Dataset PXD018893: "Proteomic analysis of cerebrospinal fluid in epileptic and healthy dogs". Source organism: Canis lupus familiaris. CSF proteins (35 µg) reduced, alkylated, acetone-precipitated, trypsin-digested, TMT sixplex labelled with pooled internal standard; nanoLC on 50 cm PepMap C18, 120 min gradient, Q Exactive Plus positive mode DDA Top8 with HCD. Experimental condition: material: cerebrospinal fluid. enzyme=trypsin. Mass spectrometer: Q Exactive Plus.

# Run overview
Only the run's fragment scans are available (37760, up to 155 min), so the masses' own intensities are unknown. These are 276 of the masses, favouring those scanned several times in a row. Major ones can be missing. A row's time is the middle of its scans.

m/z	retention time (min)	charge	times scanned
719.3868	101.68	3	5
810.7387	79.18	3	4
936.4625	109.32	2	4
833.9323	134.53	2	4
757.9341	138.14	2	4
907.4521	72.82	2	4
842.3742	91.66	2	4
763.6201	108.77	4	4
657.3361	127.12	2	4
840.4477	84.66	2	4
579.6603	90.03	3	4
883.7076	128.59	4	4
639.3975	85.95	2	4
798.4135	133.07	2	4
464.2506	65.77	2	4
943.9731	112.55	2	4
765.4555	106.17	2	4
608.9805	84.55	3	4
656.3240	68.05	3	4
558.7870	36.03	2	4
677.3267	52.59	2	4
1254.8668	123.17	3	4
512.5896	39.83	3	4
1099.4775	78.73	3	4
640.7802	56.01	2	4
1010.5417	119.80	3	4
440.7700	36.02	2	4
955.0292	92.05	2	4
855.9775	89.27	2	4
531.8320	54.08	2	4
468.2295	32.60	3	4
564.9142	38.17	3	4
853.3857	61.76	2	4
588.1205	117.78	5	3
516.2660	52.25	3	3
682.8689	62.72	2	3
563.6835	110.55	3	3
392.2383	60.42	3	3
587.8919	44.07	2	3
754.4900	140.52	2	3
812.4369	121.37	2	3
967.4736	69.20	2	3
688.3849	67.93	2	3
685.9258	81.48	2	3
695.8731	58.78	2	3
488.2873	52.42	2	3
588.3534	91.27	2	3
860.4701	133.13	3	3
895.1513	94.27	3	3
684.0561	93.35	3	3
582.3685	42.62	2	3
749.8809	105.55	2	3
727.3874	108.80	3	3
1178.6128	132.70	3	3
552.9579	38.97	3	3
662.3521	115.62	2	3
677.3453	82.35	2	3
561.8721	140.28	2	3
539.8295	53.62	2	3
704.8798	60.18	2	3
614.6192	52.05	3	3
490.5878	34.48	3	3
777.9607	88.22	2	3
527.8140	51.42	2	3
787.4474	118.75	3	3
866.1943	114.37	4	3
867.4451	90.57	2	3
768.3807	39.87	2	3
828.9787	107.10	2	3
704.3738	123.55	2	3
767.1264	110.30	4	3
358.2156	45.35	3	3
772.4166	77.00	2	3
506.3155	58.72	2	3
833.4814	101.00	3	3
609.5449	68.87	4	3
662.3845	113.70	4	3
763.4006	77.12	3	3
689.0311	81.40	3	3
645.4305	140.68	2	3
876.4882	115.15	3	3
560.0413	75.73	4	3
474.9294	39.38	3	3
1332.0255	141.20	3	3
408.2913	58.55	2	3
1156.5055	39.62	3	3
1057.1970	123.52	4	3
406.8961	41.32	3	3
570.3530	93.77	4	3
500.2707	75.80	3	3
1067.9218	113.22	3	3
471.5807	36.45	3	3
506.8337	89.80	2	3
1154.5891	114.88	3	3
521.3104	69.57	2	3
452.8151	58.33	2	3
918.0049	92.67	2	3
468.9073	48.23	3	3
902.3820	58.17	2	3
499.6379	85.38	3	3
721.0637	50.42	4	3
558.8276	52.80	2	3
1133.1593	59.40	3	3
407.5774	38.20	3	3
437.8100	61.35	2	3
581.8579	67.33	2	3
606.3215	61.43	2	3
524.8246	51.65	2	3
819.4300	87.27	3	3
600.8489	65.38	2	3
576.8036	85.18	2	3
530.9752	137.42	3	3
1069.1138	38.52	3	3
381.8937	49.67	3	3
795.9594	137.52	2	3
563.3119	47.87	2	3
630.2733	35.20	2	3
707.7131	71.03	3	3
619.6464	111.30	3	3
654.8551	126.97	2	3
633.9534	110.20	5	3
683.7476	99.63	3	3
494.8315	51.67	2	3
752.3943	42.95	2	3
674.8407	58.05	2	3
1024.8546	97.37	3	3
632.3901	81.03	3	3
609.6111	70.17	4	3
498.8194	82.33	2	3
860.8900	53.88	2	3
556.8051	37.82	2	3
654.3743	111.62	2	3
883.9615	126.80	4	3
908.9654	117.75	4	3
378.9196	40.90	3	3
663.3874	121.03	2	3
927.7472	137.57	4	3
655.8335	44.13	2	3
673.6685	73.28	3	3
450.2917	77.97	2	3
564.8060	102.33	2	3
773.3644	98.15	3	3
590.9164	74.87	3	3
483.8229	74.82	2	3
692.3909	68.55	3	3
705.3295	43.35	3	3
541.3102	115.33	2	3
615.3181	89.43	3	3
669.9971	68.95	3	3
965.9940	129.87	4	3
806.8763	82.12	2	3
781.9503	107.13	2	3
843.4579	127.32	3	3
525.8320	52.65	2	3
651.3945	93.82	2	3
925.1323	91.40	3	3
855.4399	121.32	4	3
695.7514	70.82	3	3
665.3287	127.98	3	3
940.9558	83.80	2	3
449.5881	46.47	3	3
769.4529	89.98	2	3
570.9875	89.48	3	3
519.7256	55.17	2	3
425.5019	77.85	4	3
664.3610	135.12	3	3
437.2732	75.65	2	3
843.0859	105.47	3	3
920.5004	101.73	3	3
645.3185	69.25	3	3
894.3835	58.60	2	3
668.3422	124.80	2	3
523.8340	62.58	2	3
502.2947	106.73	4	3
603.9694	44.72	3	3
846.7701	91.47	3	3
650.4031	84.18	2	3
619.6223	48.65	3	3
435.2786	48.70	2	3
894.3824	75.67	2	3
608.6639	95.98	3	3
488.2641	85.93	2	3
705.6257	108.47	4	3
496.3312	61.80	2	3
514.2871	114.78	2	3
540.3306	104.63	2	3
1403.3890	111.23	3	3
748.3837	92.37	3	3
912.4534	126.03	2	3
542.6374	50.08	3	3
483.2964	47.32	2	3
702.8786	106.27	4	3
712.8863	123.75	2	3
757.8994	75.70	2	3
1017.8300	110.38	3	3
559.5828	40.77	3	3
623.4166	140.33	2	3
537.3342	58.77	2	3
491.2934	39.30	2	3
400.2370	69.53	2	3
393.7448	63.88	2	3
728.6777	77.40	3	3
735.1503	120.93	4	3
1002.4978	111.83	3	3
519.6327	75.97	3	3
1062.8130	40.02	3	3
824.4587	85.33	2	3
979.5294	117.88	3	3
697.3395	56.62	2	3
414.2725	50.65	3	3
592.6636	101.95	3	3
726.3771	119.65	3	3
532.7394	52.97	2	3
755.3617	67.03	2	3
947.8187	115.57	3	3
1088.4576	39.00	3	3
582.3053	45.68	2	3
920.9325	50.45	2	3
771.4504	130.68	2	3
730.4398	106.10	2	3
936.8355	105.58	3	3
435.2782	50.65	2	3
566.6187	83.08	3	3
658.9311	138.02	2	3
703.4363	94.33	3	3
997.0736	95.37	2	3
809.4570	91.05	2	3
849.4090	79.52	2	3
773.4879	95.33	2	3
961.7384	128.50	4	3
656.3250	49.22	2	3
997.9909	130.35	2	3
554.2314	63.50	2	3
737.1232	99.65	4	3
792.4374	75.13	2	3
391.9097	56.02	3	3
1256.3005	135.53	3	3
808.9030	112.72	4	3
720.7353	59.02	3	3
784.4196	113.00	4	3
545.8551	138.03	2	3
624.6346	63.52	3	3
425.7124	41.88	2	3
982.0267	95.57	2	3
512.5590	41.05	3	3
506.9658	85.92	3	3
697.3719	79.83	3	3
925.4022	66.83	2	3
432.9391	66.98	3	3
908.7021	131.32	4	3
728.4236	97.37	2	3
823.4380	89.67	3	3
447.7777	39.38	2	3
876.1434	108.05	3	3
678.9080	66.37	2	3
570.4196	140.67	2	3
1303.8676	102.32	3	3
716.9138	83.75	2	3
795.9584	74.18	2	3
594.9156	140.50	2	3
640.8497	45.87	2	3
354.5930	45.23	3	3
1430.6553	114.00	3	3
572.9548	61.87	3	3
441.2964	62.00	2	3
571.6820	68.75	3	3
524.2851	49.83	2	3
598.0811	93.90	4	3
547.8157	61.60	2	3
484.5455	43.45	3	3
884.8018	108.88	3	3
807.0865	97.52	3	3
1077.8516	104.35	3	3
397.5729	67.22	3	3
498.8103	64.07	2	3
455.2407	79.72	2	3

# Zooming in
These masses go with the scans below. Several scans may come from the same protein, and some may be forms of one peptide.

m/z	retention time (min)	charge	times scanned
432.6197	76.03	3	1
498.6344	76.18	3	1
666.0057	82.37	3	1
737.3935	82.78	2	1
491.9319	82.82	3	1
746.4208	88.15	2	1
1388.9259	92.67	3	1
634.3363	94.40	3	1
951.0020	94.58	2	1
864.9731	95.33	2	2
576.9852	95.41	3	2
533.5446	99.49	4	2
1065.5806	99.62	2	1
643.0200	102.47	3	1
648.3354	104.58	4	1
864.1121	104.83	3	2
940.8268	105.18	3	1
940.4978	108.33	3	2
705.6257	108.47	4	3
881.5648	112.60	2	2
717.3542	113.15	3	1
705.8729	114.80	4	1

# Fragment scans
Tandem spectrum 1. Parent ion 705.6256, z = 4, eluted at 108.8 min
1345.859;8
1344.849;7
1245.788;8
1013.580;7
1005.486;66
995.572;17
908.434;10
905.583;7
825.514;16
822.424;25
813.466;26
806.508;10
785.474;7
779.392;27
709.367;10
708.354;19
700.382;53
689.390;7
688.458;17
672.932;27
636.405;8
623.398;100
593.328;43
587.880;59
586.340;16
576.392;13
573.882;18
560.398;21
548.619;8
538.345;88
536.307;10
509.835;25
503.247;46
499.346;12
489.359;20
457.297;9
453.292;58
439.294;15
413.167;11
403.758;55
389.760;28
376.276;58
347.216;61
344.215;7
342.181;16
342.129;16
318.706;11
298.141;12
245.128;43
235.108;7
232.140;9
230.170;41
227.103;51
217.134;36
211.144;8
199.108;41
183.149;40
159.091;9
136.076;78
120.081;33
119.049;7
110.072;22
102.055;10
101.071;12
Possible sequences:
1. [TMT6plex]-NLENLLSYPEDFAC[Carbamidomethyl]VHQALK[TMT6plex] 0.99
Annotated peaks:
m/z 376.276: y1
m/z 489.359: y2
m/z 560.398: y3
m/z 688.458: y4
m/z 825.514: y5
m/z 822.424: y12^2
m/z 548.619: y12^3
m/z 344.215: b1
m/z 457.297: b2
m/z 586.340: b3
m/z 700.382: b4
m/z 813.466: b5
m/z 1013.580: b7
m/z 995.572: b7-18
m/z 785.474: a5
m/z 342.129: internal-PED
m/z 101.071: Q immonium
m/z 102.055: E immonium
m/z 110.072: H immonium
m/z 120.081: F immonium
m/z 136.076: Y immonium
m/z 230.170: tag ion

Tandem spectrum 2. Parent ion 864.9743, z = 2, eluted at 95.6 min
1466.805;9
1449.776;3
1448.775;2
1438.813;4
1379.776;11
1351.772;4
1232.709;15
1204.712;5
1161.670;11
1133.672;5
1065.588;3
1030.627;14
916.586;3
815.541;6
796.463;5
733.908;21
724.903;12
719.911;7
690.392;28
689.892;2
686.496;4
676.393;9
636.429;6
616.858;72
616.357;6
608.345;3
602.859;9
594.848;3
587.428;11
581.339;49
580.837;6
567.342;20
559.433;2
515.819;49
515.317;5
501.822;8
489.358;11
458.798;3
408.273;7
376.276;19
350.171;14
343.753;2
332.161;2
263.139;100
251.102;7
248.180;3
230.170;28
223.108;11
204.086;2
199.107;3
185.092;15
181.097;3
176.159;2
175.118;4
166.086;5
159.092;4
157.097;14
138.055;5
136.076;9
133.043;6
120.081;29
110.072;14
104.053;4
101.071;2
Possible sequences:
1. [TMT6plex]-K[TMT6plex]VETNMAFSPF 0.99
Annotated peaks:
m/z 166.086: y1
m/z 263.139: y2
m/z 350.171: y3
m/z 587.428: b1
m/z 686.496: b2
m/z 815.541: b3
m/z 916.586: b4
m/z 1030.627: b5
m/z 515.819: b5^2
m/z 1161.670: b6
m/z 581.339: b6^2
m/z 1232.709: b7
m/z 616.858: b7^2
m/z 1379.776: b8
m/z 690.392: b8^2
m/z 1466.805: b9
m/z 733.908: b9^2
m/z 332.161: y3-18
m/z 608.345: b7-17^2
m/z 1449.776: b9-17
m/z 724.903: b9-18^2
m/z 559.433: a1
m/z 1133.672: a6
m/z 1204.712: a7
m/z 1351.772: a8
m/z 1438.813: a9
m/z 157.097: internal-SP-28
m/z 185.092: internal-SP
m/z 104.053: M immonium
m/z 120.081: F immonium
m/z 230.170: tag ion

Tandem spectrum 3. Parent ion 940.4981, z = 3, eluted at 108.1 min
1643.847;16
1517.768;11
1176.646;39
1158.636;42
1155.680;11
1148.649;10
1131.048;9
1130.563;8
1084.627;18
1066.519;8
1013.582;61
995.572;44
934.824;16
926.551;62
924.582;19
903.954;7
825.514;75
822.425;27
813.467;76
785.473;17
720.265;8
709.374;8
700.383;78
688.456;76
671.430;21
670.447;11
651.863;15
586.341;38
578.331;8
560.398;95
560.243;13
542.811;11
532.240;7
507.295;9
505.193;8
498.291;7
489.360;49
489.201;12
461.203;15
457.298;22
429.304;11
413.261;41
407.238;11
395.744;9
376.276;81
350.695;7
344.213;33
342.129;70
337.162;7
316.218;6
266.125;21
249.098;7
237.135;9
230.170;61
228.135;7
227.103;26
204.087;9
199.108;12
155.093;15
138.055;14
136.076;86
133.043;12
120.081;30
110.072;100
The same neutral mass as scan 1, in a different charge state. Recurring here: that scan's b5, b7, y1, y2, y3, y4, y5 and y12^2.
Possible sequences:
1. [TMT6plex]-NLENLLSYPEDFAC[Carbamidomethyl]VHQALK[TMT6plex] 0.99
Annotated peaks:
m/z 376.276: y1
m/z 489.360: y2
m/z 560.398: y3
m/z 688.456: y4
m/z 825.514: y5
m/z 413.261: y5^2
m/z 924.582: y6
m/z 542.811: y7^2
m/z 578.331: y8^2
m/z 651.863: y9^2
m/z 709.374: y10^2
m/z 1643.847: y12
m/z 822.425: y12^2
m/z 903.954: y13^2
m/z 344.213: b1
m/z 457.298: b2
m/z 586.341: b3
m/z 700.383: b4
m/z 813.467: b5
m/z 926.551: b6
m/z 1013.582: b7
m/z 1176.646: b8
m/z 1517.768: b11
m/z 1066.519: b16^2
m/z 670.447: y4-18
m/z 671.430: y4-17
m/z 995.572: b7-18
m/z 1158.636: b8-18
m/z 316.218: a1
m/z 429.304: a2
m/z 785.473: a5
m/z 1148.649: a8
m/z 934.824: precursor-17^3
m/z 199.108: internal-PE-28
m/z 227.103: internal-PE
m/z 228.135: internal-NL
m/z 237.135: internal-VH
m/z 266.125: internal-HQ
m/z 337.162: internal-HQA
m/z 342.129: internal-PED
m/z 489.201: internal-PEDF
m/z 505.193: internal-YPED
m/z 720.265: internal-PEDFAC[Carbamidomethyl]
m/z 110.072: H immonium
m/z 120.081: F immonium
m/z 133.043: C(cam) immonium
m/z 136.076: Y immonium
m/z 230.170: tag ion

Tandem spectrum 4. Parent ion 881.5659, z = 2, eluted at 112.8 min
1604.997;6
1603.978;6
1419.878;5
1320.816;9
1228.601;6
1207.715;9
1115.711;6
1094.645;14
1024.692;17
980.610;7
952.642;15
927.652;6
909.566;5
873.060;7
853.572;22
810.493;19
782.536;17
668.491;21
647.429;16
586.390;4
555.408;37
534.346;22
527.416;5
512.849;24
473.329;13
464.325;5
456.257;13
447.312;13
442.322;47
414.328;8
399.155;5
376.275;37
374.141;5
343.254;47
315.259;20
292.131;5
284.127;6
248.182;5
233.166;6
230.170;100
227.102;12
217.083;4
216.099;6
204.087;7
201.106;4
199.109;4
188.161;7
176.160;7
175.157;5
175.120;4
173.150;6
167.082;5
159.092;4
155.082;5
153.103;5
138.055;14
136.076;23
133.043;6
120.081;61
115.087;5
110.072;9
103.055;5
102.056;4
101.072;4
Possible sequences:
1. [TMT6plex]-LVLLNAVYLSAK[TMT6plex] 0.99
Annotated peaks:
m/z 376.275: y1
m/z 447.312: y2
m/z 534.346: y3
m/z 647.429: y4
m/z 810.493: y5
m/z 909.566: y6
m/z 980.610: y7
m/z 1094.645: y8
m/z 1207.715: y9
m/z 1320.816: y10
m/z 1419.878: y11
m/z 343.254: b1
m/z 442.322: b2
m/z 555.408: b3
m/z 668.491: b4
m/z 782.536: b5
m/z 853.572: b6
m/z 952.642: b7
m/z 1115.711: b8
m/z 315.259: a1
m/z 414.328: a2
m/z 527.416: a3
m/z 873.060: precursor-17^2
m/z 136.076: Y immonium
m/z 230.170: tag ion

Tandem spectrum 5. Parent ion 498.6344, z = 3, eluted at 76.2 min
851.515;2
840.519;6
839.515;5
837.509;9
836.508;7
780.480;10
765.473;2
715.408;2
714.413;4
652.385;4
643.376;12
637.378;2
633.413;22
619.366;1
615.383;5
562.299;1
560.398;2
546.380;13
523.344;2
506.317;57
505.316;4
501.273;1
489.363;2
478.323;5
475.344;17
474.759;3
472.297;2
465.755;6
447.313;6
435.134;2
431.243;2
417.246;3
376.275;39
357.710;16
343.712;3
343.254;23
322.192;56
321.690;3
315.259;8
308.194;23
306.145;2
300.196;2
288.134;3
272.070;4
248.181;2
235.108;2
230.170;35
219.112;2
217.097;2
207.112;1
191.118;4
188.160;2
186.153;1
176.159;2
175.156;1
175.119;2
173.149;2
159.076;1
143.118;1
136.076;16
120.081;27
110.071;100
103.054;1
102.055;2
Possible sequences:
1. [TMT6plex]-LYHAFSAVK[TMT6plex] 0.99
Annotated peaks:
m/z 376.275: y1
m/z 475.344: y2
m/z 546.380: y3
m/z 633.413: y4
m/z 780.480: y5
m/z 851.515: y6
m/z 343.254: b1
m/z 506.317: b2
m/z 643.376: b3
m/z 322.192: b3^2
m/z 714.413: b4
m/z 357.710: b4^2
m/z 431.243: b5^2
m/z 474.759: b6^2
m/z 465.755: b6-18^2
m/z 501.273: b7-18^2
m/z 315.259: a1
m/z 478.323: a2
m/z 615.383: a3
m/z 159.076: internal-SA
m/z 191.118: internal-AF-28
m/z 207.112: internal-FS-28
m/z 217.097: internal-FS-18
m/z 219.112: internal-AF
m/z 235.108: internal-FS
m/z 288.134: internal-AFS-18
m/z 306.145: internal-AFS
m/z 110.071: H immonium
m/z 120.081: F immonium
m/z 136.076: Y immonium
m/z 230.170: tag ion

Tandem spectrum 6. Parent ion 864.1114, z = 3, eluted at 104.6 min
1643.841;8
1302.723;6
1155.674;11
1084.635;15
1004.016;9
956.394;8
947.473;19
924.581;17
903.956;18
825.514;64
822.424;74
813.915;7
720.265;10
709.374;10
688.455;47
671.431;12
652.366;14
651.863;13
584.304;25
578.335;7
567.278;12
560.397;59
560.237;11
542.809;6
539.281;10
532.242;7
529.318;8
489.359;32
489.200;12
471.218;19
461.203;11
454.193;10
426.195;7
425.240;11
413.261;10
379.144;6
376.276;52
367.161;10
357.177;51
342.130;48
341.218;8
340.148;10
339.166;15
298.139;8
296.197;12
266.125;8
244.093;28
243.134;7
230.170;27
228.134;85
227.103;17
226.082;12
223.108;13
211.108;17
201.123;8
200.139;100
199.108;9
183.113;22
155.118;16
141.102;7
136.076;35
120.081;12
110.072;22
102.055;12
Against scan 3, this peptide measures about 229.16 Da lighter. The peaks in common include that scan's y5^2, y6, y7^2, y9^2, y10^2, y12, y12^2 and y13^2. Moved by the same mass: that scan's b2 to 228.134, b3 to 357.177, b4 to 471.218, b5 to 584.304.
Possible sequences:
1. NLENLLSYPEDFAC[Carbamidomethyl]VHQALK[TMT6plex] 0.99
Annotated peaks:
m/z 376.276: y1
m/z 489.359: y2
m/z 560.397: y3
m/z 688.455: y4
m/z 825.514: y5
m/z 413.261: y5^2
m/z 924.581: y6
m/z 542.809: y7^2
m/z 1302.723: y9
m/z 651.863: y9^2
m/z 709.374: y10^2
m/z 1643.841: y12
m/z 822.424: y12^2
m/z 903.956: y13^2
m/z 1004.016: y15^2
m/z 228.134: b2
m/z 357.177: b3
m/z 471.218: b4
m/z 584.304: b5
m/z 671.431: y4-17
m/z 813.915: y12-17^2
m/z 211.108: b2-17
m/z 339.166: b3-18
m/z 340.148: b3-17
m/z 454.193: b4-17
m/z 567.278: b5-17
m/z 200.139: a2
m/z 183.113: internal-LS-18
m/z 199.108: internal-PE-28
m/z 201.123: internal-LS
m/z 226.082: internal-EN-18
m/z 227.103: internal-PE
m/z 243.134: internal-LE
m/z 244.093: internal-EN
m/z 266.125: internal-HQ
m/z 341.218: internal-NLL
m/z 342.130: internal-PED
m/z 379.144: internal-FAC[Carbamidomethyl]
m/z 489.200: internal-PEDF
m/z 560.237: internal-PEDFA
m/z 720.265: internal-PEDFAC[Carbamidomethyl]
m/z 102.055: E immonium
m/z 110.072: H immonium
m/z 120.081: F immonium
m/z 136.076: Y immonium
m/z 230.170: tag ion
m/z 652.366: y9^2 isotope

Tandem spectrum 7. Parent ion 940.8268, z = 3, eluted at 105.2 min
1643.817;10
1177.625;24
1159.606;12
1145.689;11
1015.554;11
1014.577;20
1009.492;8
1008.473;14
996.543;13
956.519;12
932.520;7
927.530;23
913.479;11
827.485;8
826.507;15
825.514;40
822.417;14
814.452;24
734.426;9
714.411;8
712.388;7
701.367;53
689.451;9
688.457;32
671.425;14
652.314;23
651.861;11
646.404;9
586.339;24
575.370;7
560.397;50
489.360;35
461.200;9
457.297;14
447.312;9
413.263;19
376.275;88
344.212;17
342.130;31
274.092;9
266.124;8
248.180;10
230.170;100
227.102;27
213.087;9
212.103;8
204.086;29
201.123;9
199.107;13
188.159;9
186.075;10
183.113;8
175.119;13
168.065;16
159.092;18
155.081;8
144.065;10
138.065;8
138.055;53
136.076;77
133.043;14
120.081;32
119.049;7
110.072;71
Compared with scan 1, this peptide measures about 0.99 Da heavier. Recurring here: that scan's b2, b3, y1, y2, y3, y4, y5 and y12^2. Moved by the same mass: scan 1's b4 to 701.367, b5 to 814.452, b7 to 1014.577.
Possible sequences:
1. [TMT6plex]-NLEN[Deamidated]LLSYPEDFAC[Carbamidomethyl]VHQALK[TMT6plex] 0.99
Annotated peaks:
m/z 376.275: y1
m/z 489.360: y2
m/z 560.397: y3
m/z 688.457: y4
m/z 825.514: y5
m/z 413.263: y5^2
m/z 651.861: y9^2
m/z 1643.817: y12
m/z 822.417: y12^2
m/z 344.212: b1
m/z 457.297: b2
m/z 586.339: b3
m/z 701.367: b4
m/z 814.452: b5
m/z 927.530: b6
m/z 1014.577: b7
m/z 1177.625: b8
m/z 671.425: y4-17
m/z 996.543: b7-18
m/z 1159.606: b8-18
m/z 183.113: internal-LS-18
m/z 199.107: internal-PE-28
m/z 201.123: internal-LS
m/z 227.102: internal-PE
m/z 266.124: internal-HQ
m/z 342.130: internal-PED
m/z 110.072: H immonium
m/z 120.081: F immonium
m/z 133.043: C(cam) immonium
m/z 136.076: Y immonium
m/z 230.170: tag ion

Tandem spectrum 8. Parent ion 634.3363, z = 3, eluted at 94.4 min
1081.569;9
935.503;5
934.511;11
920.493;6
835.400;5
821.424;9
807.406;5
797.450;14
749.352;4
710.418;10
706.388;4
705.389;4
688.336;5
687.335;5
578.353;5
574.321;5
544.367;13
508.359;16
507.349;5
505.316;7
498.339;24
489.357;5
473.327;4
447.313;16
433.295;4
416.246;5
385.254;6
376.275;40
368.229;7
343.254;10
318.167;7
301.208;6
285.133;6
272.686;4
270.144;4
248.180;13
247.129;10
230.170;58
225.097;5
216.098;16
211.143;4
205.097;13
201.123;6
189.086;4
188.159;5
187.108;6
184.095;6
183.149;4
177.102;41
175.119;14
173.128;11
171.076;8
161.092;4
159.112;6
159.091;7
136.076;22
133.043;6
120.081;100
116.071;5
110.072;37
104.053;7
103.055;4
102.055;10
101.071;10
Possible sequences:
1. GFTSVSQIFHSPDLPIR 0.99
Annotated peaks:
m/z 175.119: y1
m/z 385.254: y3
m/z 498.339: y4
m/z 710.418: y6
m/z 797.450: y7
m/z 934.511: y8
m/z 1081.569: y9
m/z 705.389: y12^2
m/z 205.097: b2
m/z 807.406: b15^2
m/z 368.229: y3-17
m/z 177.102: a2
m/z 159.112: internal-SV-28
m/z 161.092: internal-TS-28
m/z 171.076: internal-TS-18
m/z 183.149: internal-LP-28
m/z 187.108: internal-SV
m/z 189.086: internal-TS
m/z 211.143: internal-LP
m/z 216.098: internal-SQ
m/z 225.097: internal-HS
m/z 285.133: internal-FH
m/z 101.071: Q immonium
m/z 110.072: H immonium
m/z 120.081: F immonium

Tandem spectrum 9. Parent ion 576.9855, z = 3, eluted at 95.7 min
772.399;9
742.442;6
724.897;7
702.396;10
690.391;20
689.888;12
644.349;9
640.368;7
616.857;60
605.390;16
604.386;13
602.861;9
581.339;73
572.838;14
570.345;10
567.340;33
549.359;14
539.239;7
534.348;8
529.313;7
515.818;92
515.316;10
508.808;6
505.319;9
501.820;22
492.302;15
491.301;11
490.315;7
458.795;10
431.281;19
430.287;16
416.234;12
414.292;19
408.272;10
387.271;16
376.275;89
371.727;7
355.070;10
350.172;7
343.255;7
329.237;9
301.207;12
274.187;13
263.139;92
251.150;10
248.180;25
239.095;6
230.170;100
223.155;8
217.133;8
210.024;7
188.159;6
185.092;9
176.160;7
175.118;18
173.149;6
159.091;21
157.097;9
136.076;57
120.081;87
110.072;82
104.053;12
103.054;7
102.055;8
Same neutral mass as scan 2, in a different charge state and at about the same time. Shared peaks include that scan's b5^2, b6^2, b7^2, b8^2, y2 and y3.
Possible sequences:
1. [TMT6plex]-K[TMT6plex]VETNMAFSPF 0.99
Annotated peaks:
m/z 263.139: y2
m/z 350.172: y3
m/z 408.272: b3^2
m/z 458.795: b4^2
m/z 515.818: b5^2
m/z 581.339: b6^2
m/z 616.857: b7^2
m/z 690.391: b8^2
m/z 724.897: b9-18^2
m/z 102.055: E immonium
m/z 104.053: M immonium
m/z 120.081: F immonium
m/z 230.170: tag ion

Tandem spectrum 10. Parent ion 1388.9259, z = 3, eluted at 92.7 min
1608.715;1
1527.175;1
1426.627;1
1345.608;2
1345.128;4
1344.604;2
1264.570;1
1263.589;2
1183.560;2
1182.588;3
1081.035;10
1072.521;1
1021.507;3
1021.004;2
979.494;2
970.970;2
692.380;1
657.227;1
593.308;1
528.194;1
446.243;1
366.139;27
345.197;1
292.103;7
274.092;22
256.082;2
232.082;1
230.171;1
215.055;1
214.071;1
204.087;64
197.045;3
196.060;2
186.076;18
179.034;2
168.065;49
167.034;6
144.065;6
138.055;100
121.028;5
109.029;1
Possible sequences:
1. [TMT6plex]-DTFVN[Glycan:HexNAc4Hex5NeuAc2]ASQSLYGSSPR picked at isotope +2 0.90
Annotated peaks:
m/z 345.197: b1
m/z 446.243: b2
m/z 593.308: b3
m/z 692.380: b4
m/z 138.055: HexNAc fragment oxonium
m/z 144.065: HexNAc fragment oxonium
m/z 168.065: HexNAc-2H2O oxonium
m/z 186.076: HexNAc-H2O oxonium
m/z 204.087: HexNAc oxonium
m/z 274.092: NeuAc-H2O oxonium
m/z 292.103: NeuAc oxonium
m/z 366.139: HexHexNAc oxonium
m/z 528.194: Hex2HexNAc oxonium
m/z 657.227: HexHexNAcNeuAc oxonium
m/z 979.494: Y0^2
m/z 1081.035: Y1^2
m/z 1182.588: Y2^2
m/z 1263.589: Y3^2
m/z 1344.604: Y4^2
m/z 230.171: tag ion

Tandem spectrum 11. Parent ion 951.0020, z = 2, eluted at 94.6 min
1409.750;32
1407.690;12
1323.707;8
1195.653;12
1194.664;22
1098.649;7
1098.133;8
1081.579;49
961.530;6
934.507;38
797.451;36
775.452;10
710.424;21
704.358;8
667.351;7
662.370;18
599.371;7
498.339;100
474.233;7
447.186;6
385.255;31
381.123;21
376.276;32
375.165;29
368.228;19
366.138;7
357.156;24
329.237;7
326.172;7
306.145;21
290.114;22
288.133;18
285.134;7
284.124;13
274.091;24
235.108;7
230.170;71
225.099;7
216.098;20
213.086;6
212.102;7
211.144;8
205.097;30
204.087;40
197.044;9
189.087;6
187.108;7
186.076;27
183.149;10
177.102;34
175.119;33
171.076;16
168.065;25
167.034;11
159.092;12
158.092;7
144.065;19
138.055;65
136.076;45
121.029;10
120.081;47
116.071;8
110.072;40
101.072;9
Same neutral mass as scan 8, in a different charge state and at about the same time. The peaks in common include that scan's b2, y1, y3, y4, y6, y7, y8 and y9.
Possible sequences:
1. GFTSVSQIFHSPDLPIR 0.99
Annotated peaks:
m/z 175.119: y1
m/z 385.255: y3
m/z 498.339: y4
m/z 710.424: y6
m/z 797.451: y7
m/z 934.507: y8
m/z 1081.579: y9
m/z 1194.664: y10
m/z 1409.750: y12
m/z 205.097: b2
m/z 306.145: b3
m/z 158.092: y1-17
m/z 368.228: y3-17
m/z 288.133: b3-18
m/z 375.165: b4-18
m/z 474.233: b5-18
m/z 177.102: a2
m/z 171.076: internal-TS-18
m/z 183.149: internal-LP-28
m/z 187.108: internal-SV
m/z 189.087: internal-TS
m/z 211.144: internal-LP
m/z 213.086: internal-PD
m/z 216.098: internal-SQ
m/z 225.099: internal-HS
m/z 285.134: internal-FH
m/z 326.172: internal-PDL
m/z 101.072: Q immonium
m/z 110.072: H immonium
m/z 120.081: F immonium

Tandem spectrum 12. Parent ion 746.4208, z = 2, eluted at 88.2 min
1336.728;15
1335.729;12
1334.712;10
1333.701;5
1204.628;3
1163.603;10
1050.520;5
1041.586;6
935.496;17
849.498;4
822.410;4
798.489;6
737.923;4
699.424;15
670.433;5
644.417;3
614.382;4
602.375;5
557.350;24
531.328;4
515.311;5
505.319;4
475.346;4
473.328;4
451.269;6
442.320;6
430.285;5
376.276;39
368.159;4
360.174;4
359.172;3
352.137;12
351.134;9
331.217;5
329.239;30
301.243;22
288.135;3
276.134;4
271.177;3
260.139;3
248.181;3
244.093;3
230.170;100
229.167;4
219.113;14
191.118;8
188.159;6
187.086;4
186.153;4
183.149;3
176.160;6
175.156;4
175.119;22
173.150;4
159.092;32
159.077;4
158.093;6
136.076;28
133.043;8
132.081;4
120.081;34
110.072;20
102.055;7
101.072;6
Possible sequences:
1. [TMT6plex]-VLDIQNEYIR 0.99
Annotated peaks:
m/z 175.119: y1
m/z 451.269: y3
m/z 822.410: y6
m/z 935.496: y7
m/z 1050.520: y8
m/z 1163.603: y9
m/z 329.239: b1
m/z 442.320: b2
m/z 557.350: b3
m/z 670.433: b4
m/z 798.489: b5
m/z 1041.586: b7
m/z 1204.628: b8
m/z 158.093: y1-17
m/z 271.177: y2-17
m/z 301.243: a1
m/z 101.072: Q immonium
m/z 102.055: E immonium
m/z 136.076: Y immonium
m/z 230.170: tag ion

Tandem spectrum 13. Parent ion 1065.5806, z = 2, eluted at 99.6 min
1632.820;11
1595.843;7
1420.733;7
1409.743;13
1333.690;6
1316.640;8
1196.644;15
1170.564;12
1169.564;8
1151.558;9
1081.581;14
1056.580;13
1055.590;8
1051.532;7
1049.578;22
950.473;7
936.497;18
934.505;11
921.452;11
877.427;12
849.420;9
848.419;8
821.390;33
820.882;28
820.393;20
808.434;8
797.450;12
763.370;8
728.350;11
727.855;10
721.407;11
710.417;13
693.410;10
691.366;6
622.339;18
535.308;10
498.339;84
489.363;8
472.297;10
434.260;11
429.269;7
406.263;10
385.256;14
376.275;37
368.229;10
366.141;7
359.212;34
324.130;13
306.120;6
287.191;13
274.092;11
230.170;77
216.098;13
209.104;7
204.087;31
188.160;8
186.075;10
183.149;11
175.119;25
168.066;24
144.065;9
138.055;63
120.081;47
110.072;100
Relative to scan 11, this peptide measures about 229.16 Da heavier. The peaks in common include that scan's y1, y3, y4, y6, y7, y8, y9 and y12. Shifted by that mass: scan 11's b2 to 434.260, b3 to 535.308.
Possible sequences:
1. [TMT6plex]-GFTSVSQIFHSPDLPIR 0.99
Annotated peaks:
m/z 175.119: y1
m/z 385.256: y3
m/z 498.339: y4
m/z 710.417: y6
m/z 797.450: y7
m/z 934.505: y8
m/z 1081.581: y9
m/z 1409.743: y12
m/z 1595.843: y14
m/z 287.191: b1
m/z 434.260: b2
m/z 535.308: b3
m/z 622.339: b4
m/z 721.407: b5
m/z 808.434: b6
m/z 936.497: b7
m/z 1049.578: b8
m/z 1196.644: b9
m/z 1333.690: b10
m/z 1420.733: b11
m/z 1632.820: b13
m/z 368.229: y3-17
m/z 406.263: a2
m/z 693.410: a5
m/z 1056.580: precursor-18^2
m/z 216.098: internal-SQ
m/z 110.072: H immonium
m/z 120.081: F immonium
m/z 230.170: tag ion

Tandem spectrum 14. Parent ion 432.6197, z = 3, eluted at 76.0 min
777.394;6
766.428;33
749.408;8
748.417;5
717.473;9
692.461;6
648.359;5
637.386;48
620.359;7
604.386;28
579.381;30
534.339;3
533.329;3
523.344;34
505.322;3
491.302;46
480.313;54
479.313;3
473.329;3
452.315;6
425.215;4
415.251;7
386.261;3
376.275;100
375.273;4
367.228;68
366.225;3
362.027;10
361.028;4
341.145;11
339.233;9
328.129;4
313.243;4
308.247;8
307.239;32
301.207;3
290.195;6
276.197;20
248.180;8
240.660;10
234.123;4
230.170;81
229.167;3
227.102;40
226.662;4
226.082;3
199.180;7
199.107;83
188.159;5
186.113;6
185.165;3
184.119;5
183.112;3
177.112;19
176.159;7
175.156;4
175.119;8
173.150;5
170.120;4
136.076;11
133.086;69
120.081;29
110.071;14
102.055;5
Possible sequences:
1. [TMT6plex]-HLVLLDK[TMT6plex] 0.99
Annotated peaks:
m/z 376.275: y1
m/z 491.302: y2
m/z 604.386: y3
m/z 717.473: y4
m/z 367.228: b1
m/z 184.119: b1^2
m/z 480.313: b2
m/z 240.660: b2^2
m/z 579.381: b3
m/z 290.195: b3^2
m/z 692.461: b4
m/z 339.233: a1
m/z 452.315: a2
m/z 110.071: H immonium
m/z 230.170: tag ion

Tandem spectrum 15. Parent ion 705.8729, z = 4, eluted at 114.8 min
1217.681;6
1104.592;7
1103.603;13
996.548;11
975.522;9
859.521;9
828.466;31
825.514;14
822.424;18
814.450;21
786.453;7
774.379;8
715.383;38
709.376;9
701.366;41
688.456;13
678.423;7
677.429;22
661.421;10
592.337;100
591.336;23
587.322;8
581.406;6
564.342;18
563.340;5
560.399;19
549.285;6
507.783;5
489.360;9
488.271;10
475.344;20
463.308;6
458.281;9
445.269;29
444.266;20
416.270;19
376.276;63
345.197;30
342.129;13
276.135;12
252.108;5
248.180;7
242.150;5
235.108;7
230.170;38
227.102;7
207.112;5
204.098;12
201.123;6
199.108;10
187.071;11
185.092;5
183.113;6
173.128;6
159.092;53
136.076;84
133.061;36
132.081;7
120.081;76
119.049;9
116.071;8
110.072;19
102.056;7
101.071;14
Same neutral mass as scan 7, in a different charge state, but 10 min later. A modification may sit on another residue here, which would move the fragments between the two sites. Shared peaks include scan 7's b4, b5, y1, y2, y3, y4, y5 and y12^2.
Possible sequences:
1. [TMT6plex]-N[Deamidated]LENLLSYPEDFAC[Carbamidomethyl]VHQALK[TMT6plex] 0.99
Annotated peaks:
m/z 376.276: y1
m/z 489.360: y2
m/z 560.399: y3
m/z 688.456: y4
m/z 825.514: y5
m/z 709.376: y10^2
m/z 822.424: y12^2
m/z 345.197: b1
m/z 458.281: b2
m/z 587.322: b3
m/z 701.366: b4
m/z 814.450: b5
m/z 996.548: b7-18
m/z 786.453: a5
m/z 342.129: internal-PED
m/z 101.071: Q immonium
m/z 102.056: E immonium
m/z 110.072: H immonium
m/z 120.081: F immonium
m/z 136.076: Y immonium
m/z 230.170: tag ion

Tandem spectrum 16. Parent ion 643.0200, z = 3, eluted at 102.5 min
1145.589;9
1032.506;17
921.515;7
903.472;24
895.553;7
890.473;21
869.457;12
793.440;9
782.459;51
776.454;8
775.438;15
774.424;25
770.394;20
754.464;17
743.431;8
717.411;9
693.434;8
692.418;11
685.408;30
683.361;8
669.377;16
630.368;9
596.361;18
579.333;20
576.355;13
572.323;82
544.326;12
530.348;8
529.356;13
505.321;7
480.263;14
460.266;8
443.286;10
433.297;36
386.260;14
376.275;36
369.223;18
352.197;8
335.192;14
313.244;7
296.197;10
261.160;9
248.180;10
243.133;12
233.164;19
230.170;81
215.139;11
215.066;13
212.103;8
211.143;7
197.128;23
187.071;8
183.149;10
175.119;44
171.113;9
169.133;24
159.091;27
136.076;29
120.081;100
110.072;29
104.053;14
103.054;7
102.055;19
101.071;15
Possible sequences:
1. [TMT6plex]-GVGEPLLEEGSGLWVR 0.99
Annotated peaks:
m/z 175.119: y1
m/z 460.266: y3
m/z 630.368: y5
m/z 717.411: y6
m/z 774.424: y7
m/z 903.472: y8
m/z 1032.506: y9
m/z 1145.589: y10
m/z 386.260: b2
m/z 443.286: b3
m/z 572.323: b4
m/z 669.377: b5
m/z 782.459: b6
m/z 895.553: b7
m/z 544.326: a4
m/z 754.464: a6
m/z 102.055: E immonium
m/z 159.091: W immonium
m/z 230.170: tag ion

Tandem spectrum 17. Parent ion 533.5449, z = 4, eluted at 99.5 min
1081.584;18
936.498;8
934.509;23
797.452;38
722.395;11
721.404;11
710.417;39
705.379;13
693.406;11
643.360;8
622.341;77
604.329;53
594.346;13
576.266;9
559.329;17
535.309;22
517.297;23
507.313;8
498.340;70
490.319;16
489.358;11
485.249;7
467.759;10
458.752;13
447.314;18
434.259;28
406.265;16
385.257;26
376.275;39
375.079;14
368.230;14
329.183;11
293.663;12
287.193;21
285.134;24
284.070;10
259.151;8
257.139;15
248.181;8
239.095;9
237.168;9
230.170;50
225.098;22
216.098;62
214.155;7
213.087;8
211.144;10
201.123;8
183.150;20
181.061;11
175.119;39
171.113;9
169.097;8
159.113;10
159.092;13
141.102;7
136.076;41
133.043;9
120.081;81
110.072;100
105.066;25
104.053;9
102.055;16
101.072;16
Possible sequences:
1. [TMT6plex]-GFTSVSQIFHSPDLPIR picked at isotope +1 0.99
Annotated peaks:
m/z 175.119: y1
m/z 385.257: y3
m/z 498.340: y4
m/z 710.417: y6
m/z 797.452: y7
m/z 934.509: y8
m/z 467.759: y8^2
m/z 1081.584: y9
m/z 705.379: y12^2
m/z 287.193: b1
m/z 434.259: b2
m/z 535.309: b3
m/z 622.341: b4
m/z 721.404: b5
m/z 936.498: b7
m/z 368.230: y3-17
m/z 458.752: y8-18^2
m/z 517.297: b3-18
m/z 604.329: b4-18
m/z 406.265: a2
m/z 507.313: a3
m/z 594.346: a4
m/z 183.150: internal-LP-28
m/z 211.144: internal-LP
m/z 213.087: internal-PD
m/z 216.098: internal-SQ
m/z 225.098: internal-HS
m/z 257.139: internal-FH-28
m/z 285.134: internal-FH
m/z 329.183: internal-SQI
m/z 485.249: internal-IFHS
m/z 101.072: Q immonium
m/z 110.072: H immonium
m/z 120.081: F immonium
m/z 230.170: tag ion

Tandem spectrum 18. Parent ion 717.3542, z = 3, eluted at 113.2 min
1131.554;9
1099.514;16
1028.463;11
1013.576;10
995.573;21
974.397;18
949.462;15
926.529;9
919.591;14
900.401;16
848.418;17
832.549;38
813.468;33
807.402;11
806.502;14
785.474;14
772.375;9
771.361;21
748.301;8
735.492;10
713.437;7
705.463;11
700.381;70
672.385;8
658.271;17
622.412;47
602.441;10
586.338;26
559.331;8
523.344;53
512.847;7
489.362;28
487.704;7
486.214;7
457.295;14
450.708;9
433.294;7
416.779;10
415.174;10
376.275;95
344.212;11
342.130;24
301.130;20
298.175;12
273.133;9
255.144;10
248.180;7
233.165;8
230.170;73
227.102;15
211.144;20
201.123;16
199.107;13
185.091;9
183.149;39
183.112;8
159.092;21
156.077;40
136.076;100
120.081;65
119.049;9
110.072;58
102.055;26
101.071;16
Compared with scan 3, the neutral mass is about 669.43 Da lighter. The peaks in common include scan 3's b1, b2, b3, b4, b5 and b7. Shifted by that mass, divided by the ion's charge: scan 3's y5 to 156.077 (y1 here), y6 to 255.144 (y2 here), y12 to 974.397 (y8 here), y12^2 to 487.704 (y8^2 here).
Possible sequences:
1. [TMT6plex]-NLENLLSYPEDFAC[Carbamidomethyl]VH 0.99
Annotated peaks:
m/z 156.077: y1
m/z 255.144: y2
m/z 415.174: y3
m/z 486.214: y4
m/z 748.301: y6
m/z 974.397: y8
m/z 487.704: y8^2
m/z 344.212: b1
m/z 457.295: b2
m/z 586.338: b3
m/z 700.381: b4
m/z 813.468: b5
m/z 1013.576: b7
m/z 995.573: b7-18
m/z 672.385: a4
m/z 785.474: a5
m/z 342.130: internal-PED
m/z 102.055: E immonium
m/z 110.072: H immonium
m/z 120.081: F immonium
m/z 136.076: Y immonium
m/z 230.170: tag ion

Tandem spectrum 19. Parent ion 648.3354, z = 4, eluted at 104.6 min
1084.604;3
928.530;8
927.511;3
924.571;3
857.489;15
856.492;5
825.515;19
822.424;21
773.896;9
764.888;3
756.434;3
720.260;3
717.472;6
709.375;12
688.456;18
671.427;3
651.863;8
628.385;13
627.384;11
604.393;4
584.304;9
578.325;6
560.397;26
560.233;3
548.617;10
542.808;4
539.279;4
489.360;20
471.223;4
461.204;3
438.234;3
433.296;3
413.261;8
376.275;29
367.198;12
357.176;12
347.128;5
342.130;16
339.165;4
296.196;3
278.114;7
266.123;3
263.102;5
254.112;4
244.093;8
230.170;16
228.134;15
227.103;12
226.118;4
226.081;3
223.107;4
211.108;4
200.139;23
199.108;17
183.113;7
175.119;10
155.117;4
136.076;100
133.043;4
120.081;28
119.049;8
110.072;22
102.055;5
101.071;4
The same neutral mass as scan 6, at another charge and at about the same time. The peaks in common include scan 6's y3, y4, y5, y5^2, y7^2, y9^2, y10^2 and y12^2.
Possible sequences:
1. NLENLLSYPEDFAC[Carbamidomethyl]VHQALK[TMT6plex] 0.99
Annotated peaks:
m/z 376.275: y1
m/z 489.360: y2
m/z 560.397: y3
m/z 688.456: y4
m/z 825.515: y5
m/z 413.261: y5^2
m/z 1084.604: y7
m/z 542.808: y7^2
m/z 578.325: y8^2
m/z 651.863: y9^2
m/z 709.375: y10^2
m/z 773.896: y11^2
m/z 822.424: y12^2
m/z 548.617: y12^3
m/z 228.134: b2
m/z 357.176: b3
m/z 471.223: b4
m/z 584.304: b5
m/z 671.427: y4-17
m/z 764.888: y11-18^2
m/z 211.108: b2-17
m/z 339.165: b3-18
m/z 200.139: a2
m/z 199.108: internal-PE-28
m/z 226.081: internal-EN-18
m/z 227.103: internal-PE
m/z 244.093: internal-EN
m/z 263.102: internal-DF
m/z 266.123: internal-HQ
m/z 342.130: internal-PED
m/z 560.233: internal-PEDFA
m/z 101.071: Q immonium
m/z 102.055: E immonium
m/z 110.072: H immonium
m/z 120.081: F immonium
m/z 133.043: C(cam) immonium
m/z 136.076: Y immonium
m/z 230.170: tag ion

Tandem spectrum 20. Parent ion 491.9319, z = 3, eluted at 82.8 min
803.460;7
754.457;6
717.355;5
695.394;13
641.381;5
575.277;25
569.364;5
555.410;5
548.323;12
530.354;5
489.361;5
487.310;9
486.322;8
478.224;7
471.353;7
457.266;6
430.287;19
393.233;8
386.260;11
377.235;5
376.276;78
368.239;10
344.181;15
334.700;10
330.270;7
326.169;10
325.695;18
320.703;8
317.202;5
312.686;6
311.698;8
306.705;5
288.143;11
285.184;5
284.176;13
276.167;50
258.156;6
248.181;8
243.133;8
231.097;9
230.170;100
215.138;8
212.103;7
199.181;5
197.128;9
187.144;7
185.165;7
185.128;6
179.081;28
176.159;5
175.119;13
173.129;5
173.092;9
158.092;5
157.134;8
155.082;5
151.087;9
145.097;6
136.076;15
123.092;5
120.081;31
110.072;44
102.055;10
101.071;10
Possible sequences:
1. ITELLESLPSDTR 0.99
Annotated peaks:
m/z 175.119: y1
m/z 276.167: y2
m/z 478.224: y4
m/z 575.277: y5
m/z 288.143: y5^2
m/z 215.138: b2
m/z 344.181: b3
m/z 457.266: b4
m/z 158.092: y1-17
m/z 258.156: y2-18
m/z 197.128: b2-18
m/z 326.169: b3-18
m/z 187.144: a2
m/z 102.055: E immonium

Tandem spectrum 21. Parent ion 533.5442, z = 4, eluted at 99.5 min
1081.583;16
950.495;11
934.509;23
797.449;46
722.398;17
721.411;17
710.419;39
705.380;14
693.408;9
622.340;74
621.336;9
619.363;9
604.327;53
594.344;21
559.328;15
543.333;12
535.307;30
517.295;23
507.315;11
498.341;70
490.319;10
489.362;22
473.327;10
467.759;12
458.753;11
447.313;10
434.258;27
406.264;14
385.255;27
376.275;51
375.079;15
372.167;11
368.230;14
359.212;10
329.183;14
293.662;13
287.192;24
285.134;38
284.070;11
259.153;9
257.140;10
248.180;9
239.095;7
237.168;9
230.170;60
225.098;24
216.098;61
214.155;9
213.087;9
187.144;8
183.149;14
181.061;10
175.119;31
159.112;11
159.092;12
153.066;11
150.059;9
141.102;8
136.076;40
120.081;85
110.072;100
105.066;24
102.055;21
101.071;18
Possible sequences:
1. [TMT6plex]-GFTSVSQIFHSPDLPIR picked at isotope +1 0.99
Annotated peaks:
m/z 175.119: y1
m/z 385.255: y3
m/z 498.341: y4
m/z 710.419: y6
m/z 797.449: y7
m/z 934.509: y8
m/z 467.759: y8^2
m/z 1081.583: y9
m/z 705.380: y12^2
m/z 287.192: b1
m/z 434.258: b2
m/z 535.307: b3
m/z 622.340: b4
m/z 721.411: b5
m/z 368.230: y3-17
m/z 458.753: y8-18^2
m/z 517.295: b3-18
m/z 604.327: b4-18
m/z 406.264: a2
m/z 507.315: a3
m/z 594.344: a4
m/z 213.087: internal-PD
m/z 216.098: internal-SQ
m/z 225.098: internal-HS
m/z 257.140: internal-FH-28
m/z 285.134: internal-FH
m/z 329.183: internal-SQI
m/z 372.167: internal-FHS
m/z 101.071: Q immonium
m/z 110.072: H immonium
m/z 120.081: F immonium
m/z 230.170: tag ion

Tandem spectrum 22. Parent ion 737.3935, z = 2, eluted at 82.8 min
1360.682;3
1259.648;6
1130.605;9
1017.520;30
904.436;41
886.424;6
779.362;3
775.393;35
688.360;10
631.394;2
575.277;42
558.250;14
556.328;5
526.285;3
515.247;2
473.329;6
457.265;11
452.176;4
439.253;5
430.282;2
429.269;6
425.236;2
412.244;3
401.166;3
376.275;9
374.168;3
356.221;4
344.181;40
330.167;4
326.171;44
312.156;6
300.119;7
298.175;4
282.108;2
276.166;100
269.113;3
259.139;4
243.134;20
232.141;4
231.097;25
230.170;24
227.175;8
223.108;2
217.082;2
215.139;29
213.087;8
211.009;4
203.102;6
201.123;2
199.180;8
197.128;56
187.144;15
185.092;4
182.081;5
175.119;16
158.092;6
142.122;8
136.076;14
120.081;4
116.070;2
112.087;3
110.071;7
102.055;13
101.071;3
Same neutral mass as scan 20, in a different charge state and at about the same time. Shared peaks include scan 20's b2, b3, b4, y1, y2 and y5.
Possible sequences:
1. ITELLESLPSDTR 0.99
Annotated peaks:
m/z 175.119: y1
m/z 276.166: y2
m/z 575.277: y5
m/z 688.360: y6
m/z 775.393: y7
m/z 904.436: y8
m/z 1017.520: y9
m/z 1130.605: y10
m/z 1259.648: y11
m/z 1360.682: y12
m/z 215.139: b2
m/z 344.181: b3
m/z 457.265: b4
m/z 158.092: y1-17
m/z 259.139: y2-17
m/z 374.168: y3-17
m/z 558.250: y5-17
m/z 886.424: y8-18
m/z 197.128: b2-18
m/z 326.171: b3-18
m/z 439.253: b4-18
m/z 187.144: a2
m/z 429.269: a4
m/z 185.092: internal-PS
m/z 199.180: internal-LL-28
m/z 201.123: internal-SL
m/z 203.102: internal-TE-28
m/z 213.087: internal-TE-18
m/z 217.082: internal-ES
m/z 227.175: internal-LL
m/z 231.097: internal-TE
m/z 243.134: internal-EL
m/z 282.108: internal-PSD-18
m/z 298.175: internal-SLP
m/z 300.119: internal-PSD
m/z 312.156: internal-LES-18
m/z 330.167: internal-LES
m/z 356.221: internal-ELL
m/z 401.166: internal-PSDT
m/z 102.055: E immonium
m/z 112.087: R-17 immonium

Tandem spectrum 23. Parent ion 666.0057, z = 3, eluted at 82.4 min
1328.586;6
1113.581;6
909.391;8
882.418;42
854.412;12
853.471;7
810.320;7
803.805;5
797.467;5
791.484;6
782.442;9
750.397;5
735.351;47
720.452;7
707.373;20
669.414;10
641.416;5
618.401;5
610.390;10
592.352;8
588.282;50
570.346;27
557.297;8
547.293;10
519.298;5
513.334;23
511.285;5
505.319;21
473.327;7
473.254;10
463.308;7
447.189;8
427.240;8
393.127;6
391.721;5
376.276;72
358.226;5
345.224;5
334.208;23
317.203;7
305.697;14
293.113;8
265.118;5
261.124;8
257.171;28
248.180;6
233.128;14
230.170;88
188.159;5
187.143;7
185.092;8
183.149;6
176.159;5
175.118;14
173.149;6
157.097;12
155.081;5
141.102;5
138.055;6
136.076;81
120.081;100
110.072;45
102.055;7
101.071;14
Possible sequences:
1. [TMT6plex]-QDDFFPYADGPHK[TMT6plex] picked at isotope +1 0.99
Annotated peaks:
m/z 376.276: y1
m/z 513.334: y2
m/z 257.171: y2^2
m/z 610.390: y3
m/z 305.697: y3^2
m/z 334.208: y4^2
m/z 782.442: y5
m/z 391.721: y5^2
m/z 853.471: y6
m/z 427.240: y6^2
m/z 1113.581: y8
m/z 557.297: y8^2
m/z 358.226: b1
m/z 473.254: b2
m/z 588.282: b3
m/z 735.351: b4
m/z 882.418: b5
m/z 155.081: internal-GP
m/z 233.128: internal-PY-28
m/z 261.124: internal-PY
m/z 447.189: internal-PYAD
m/z 101.071: Q immonium
m/z 110.072: H immonium
m/z 120.081: F immonium
m/z 136.076: Y immonium
m/z 230.170: tag ion

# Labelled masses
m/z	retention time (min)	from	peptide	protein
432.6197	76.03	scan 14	[TMT6plex]-HLVLLDK[TMT6plex]	Alpha-mannosidase (A0A8C0NVY9)
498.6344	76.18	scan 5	[TMT6plex]-LYHAFSAVK[TMT6plex]	SERPING1
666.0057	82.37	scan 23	[TMT6plex]-QDDFFPYADGPHK[TMT6plex] picked at isotope +1	Alpha-mannosidase (A0A8C0NVY9)
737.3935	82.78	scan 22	ITELLESLPSDTR	SERPING1
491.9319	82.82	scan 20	ITELLESLPSDTR	SERPING1
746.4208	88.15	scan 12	[TMT6plex]-VLDIQNEYIR	Alpha-mannosidase (A0A8C0NVY9)
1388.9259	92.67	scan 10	[TMT6plex]-DTFVN[Glycan:HexNAc4Hex5NeuAc2]ASQSLYGSSPR picked at isotope +2	SERPING1
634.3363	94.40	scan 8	GFTSVSQIFHSPDLPIR	SERPING1
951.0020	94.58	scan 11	GFTSVSQIFHSPDLPIR	SERPING1
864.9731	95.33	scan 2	[TMT6plex]-K[TMT6plex]VETNMAFSPF	SERPING1
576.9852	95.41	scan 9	[TMT6plex]-K[TMT6plex]VETNMAFSPF	SERPING1
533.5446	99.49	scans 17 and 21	[TMT6plex]-GFTSVSQIFHSPDLPIR picked at isotope +1	SERPING1
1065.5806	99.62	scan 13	[TMT6plex]-GFTSVSQIFHSPDLPIR	SERPING1
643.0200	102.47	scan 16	[TMT6plex]-GVGEPLLEEGSGLWVR	Alpha-mannosidase (A0A8C0NVY9)
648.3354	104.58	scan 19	NLENLLSYPEDFAC[Carbamidomethyl]VHQALK[TMT6plex]	SERPING1
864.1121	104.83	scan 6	NLENLLSYPEDFAC[Carbamidomethyl]VHQALK[TMT6plex]	SERPING1
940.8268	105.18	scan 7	[TMT6plex]-NLEN[Deamidated]LLSYPEDFAC[Carbamidomethyl]VHQALK[TMT6plex]	SERPING1
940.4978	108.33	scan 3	[TMT6plex]-NLENLLSYPEDFAC[Carbamidomethyl]VHQALK[TMT6plex]	SERPING1
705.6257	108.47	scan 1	[TMT6plex]-NLENLLSYPEDFAC[Carbamidomethyl]VHQALK[TMT6plex]	SERPING1
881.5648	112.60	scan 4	[TMT6plex]-LVLLNAVYLSAK[TMT6plex]	SERPING1
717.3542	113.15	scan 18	[TMT6plex]-NLENLLSYPEDFAC[Carbamidomethyl]VH	SERPING1
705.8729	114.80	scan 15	[TMT6plex]-N[Deamidated]LENLLSYPEDFAC[Carbamidomethyl]VHQALK[TMT6plex]	SERPING1

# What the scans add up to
- Scans 1, 2, 3, 4, 5, 6, 7, 8, 9, 10, 11, 13, 15, 17, 18, 19, 20, 21 and 22: 8 peptides of Serpin family G member 1 (SERPING1, A0A8P0NZC4). These scans cover residues 281-300, 320-339, 345-377 and 402-426 of its 628 residues.
- Scans 12, 14, 16 and 23: 4 peptides of Alpha-mannosidase (A0A8C0NVY9). These scans cover residues 376-388, 602-611, 822-837 and 840-846 of its 1086 residues.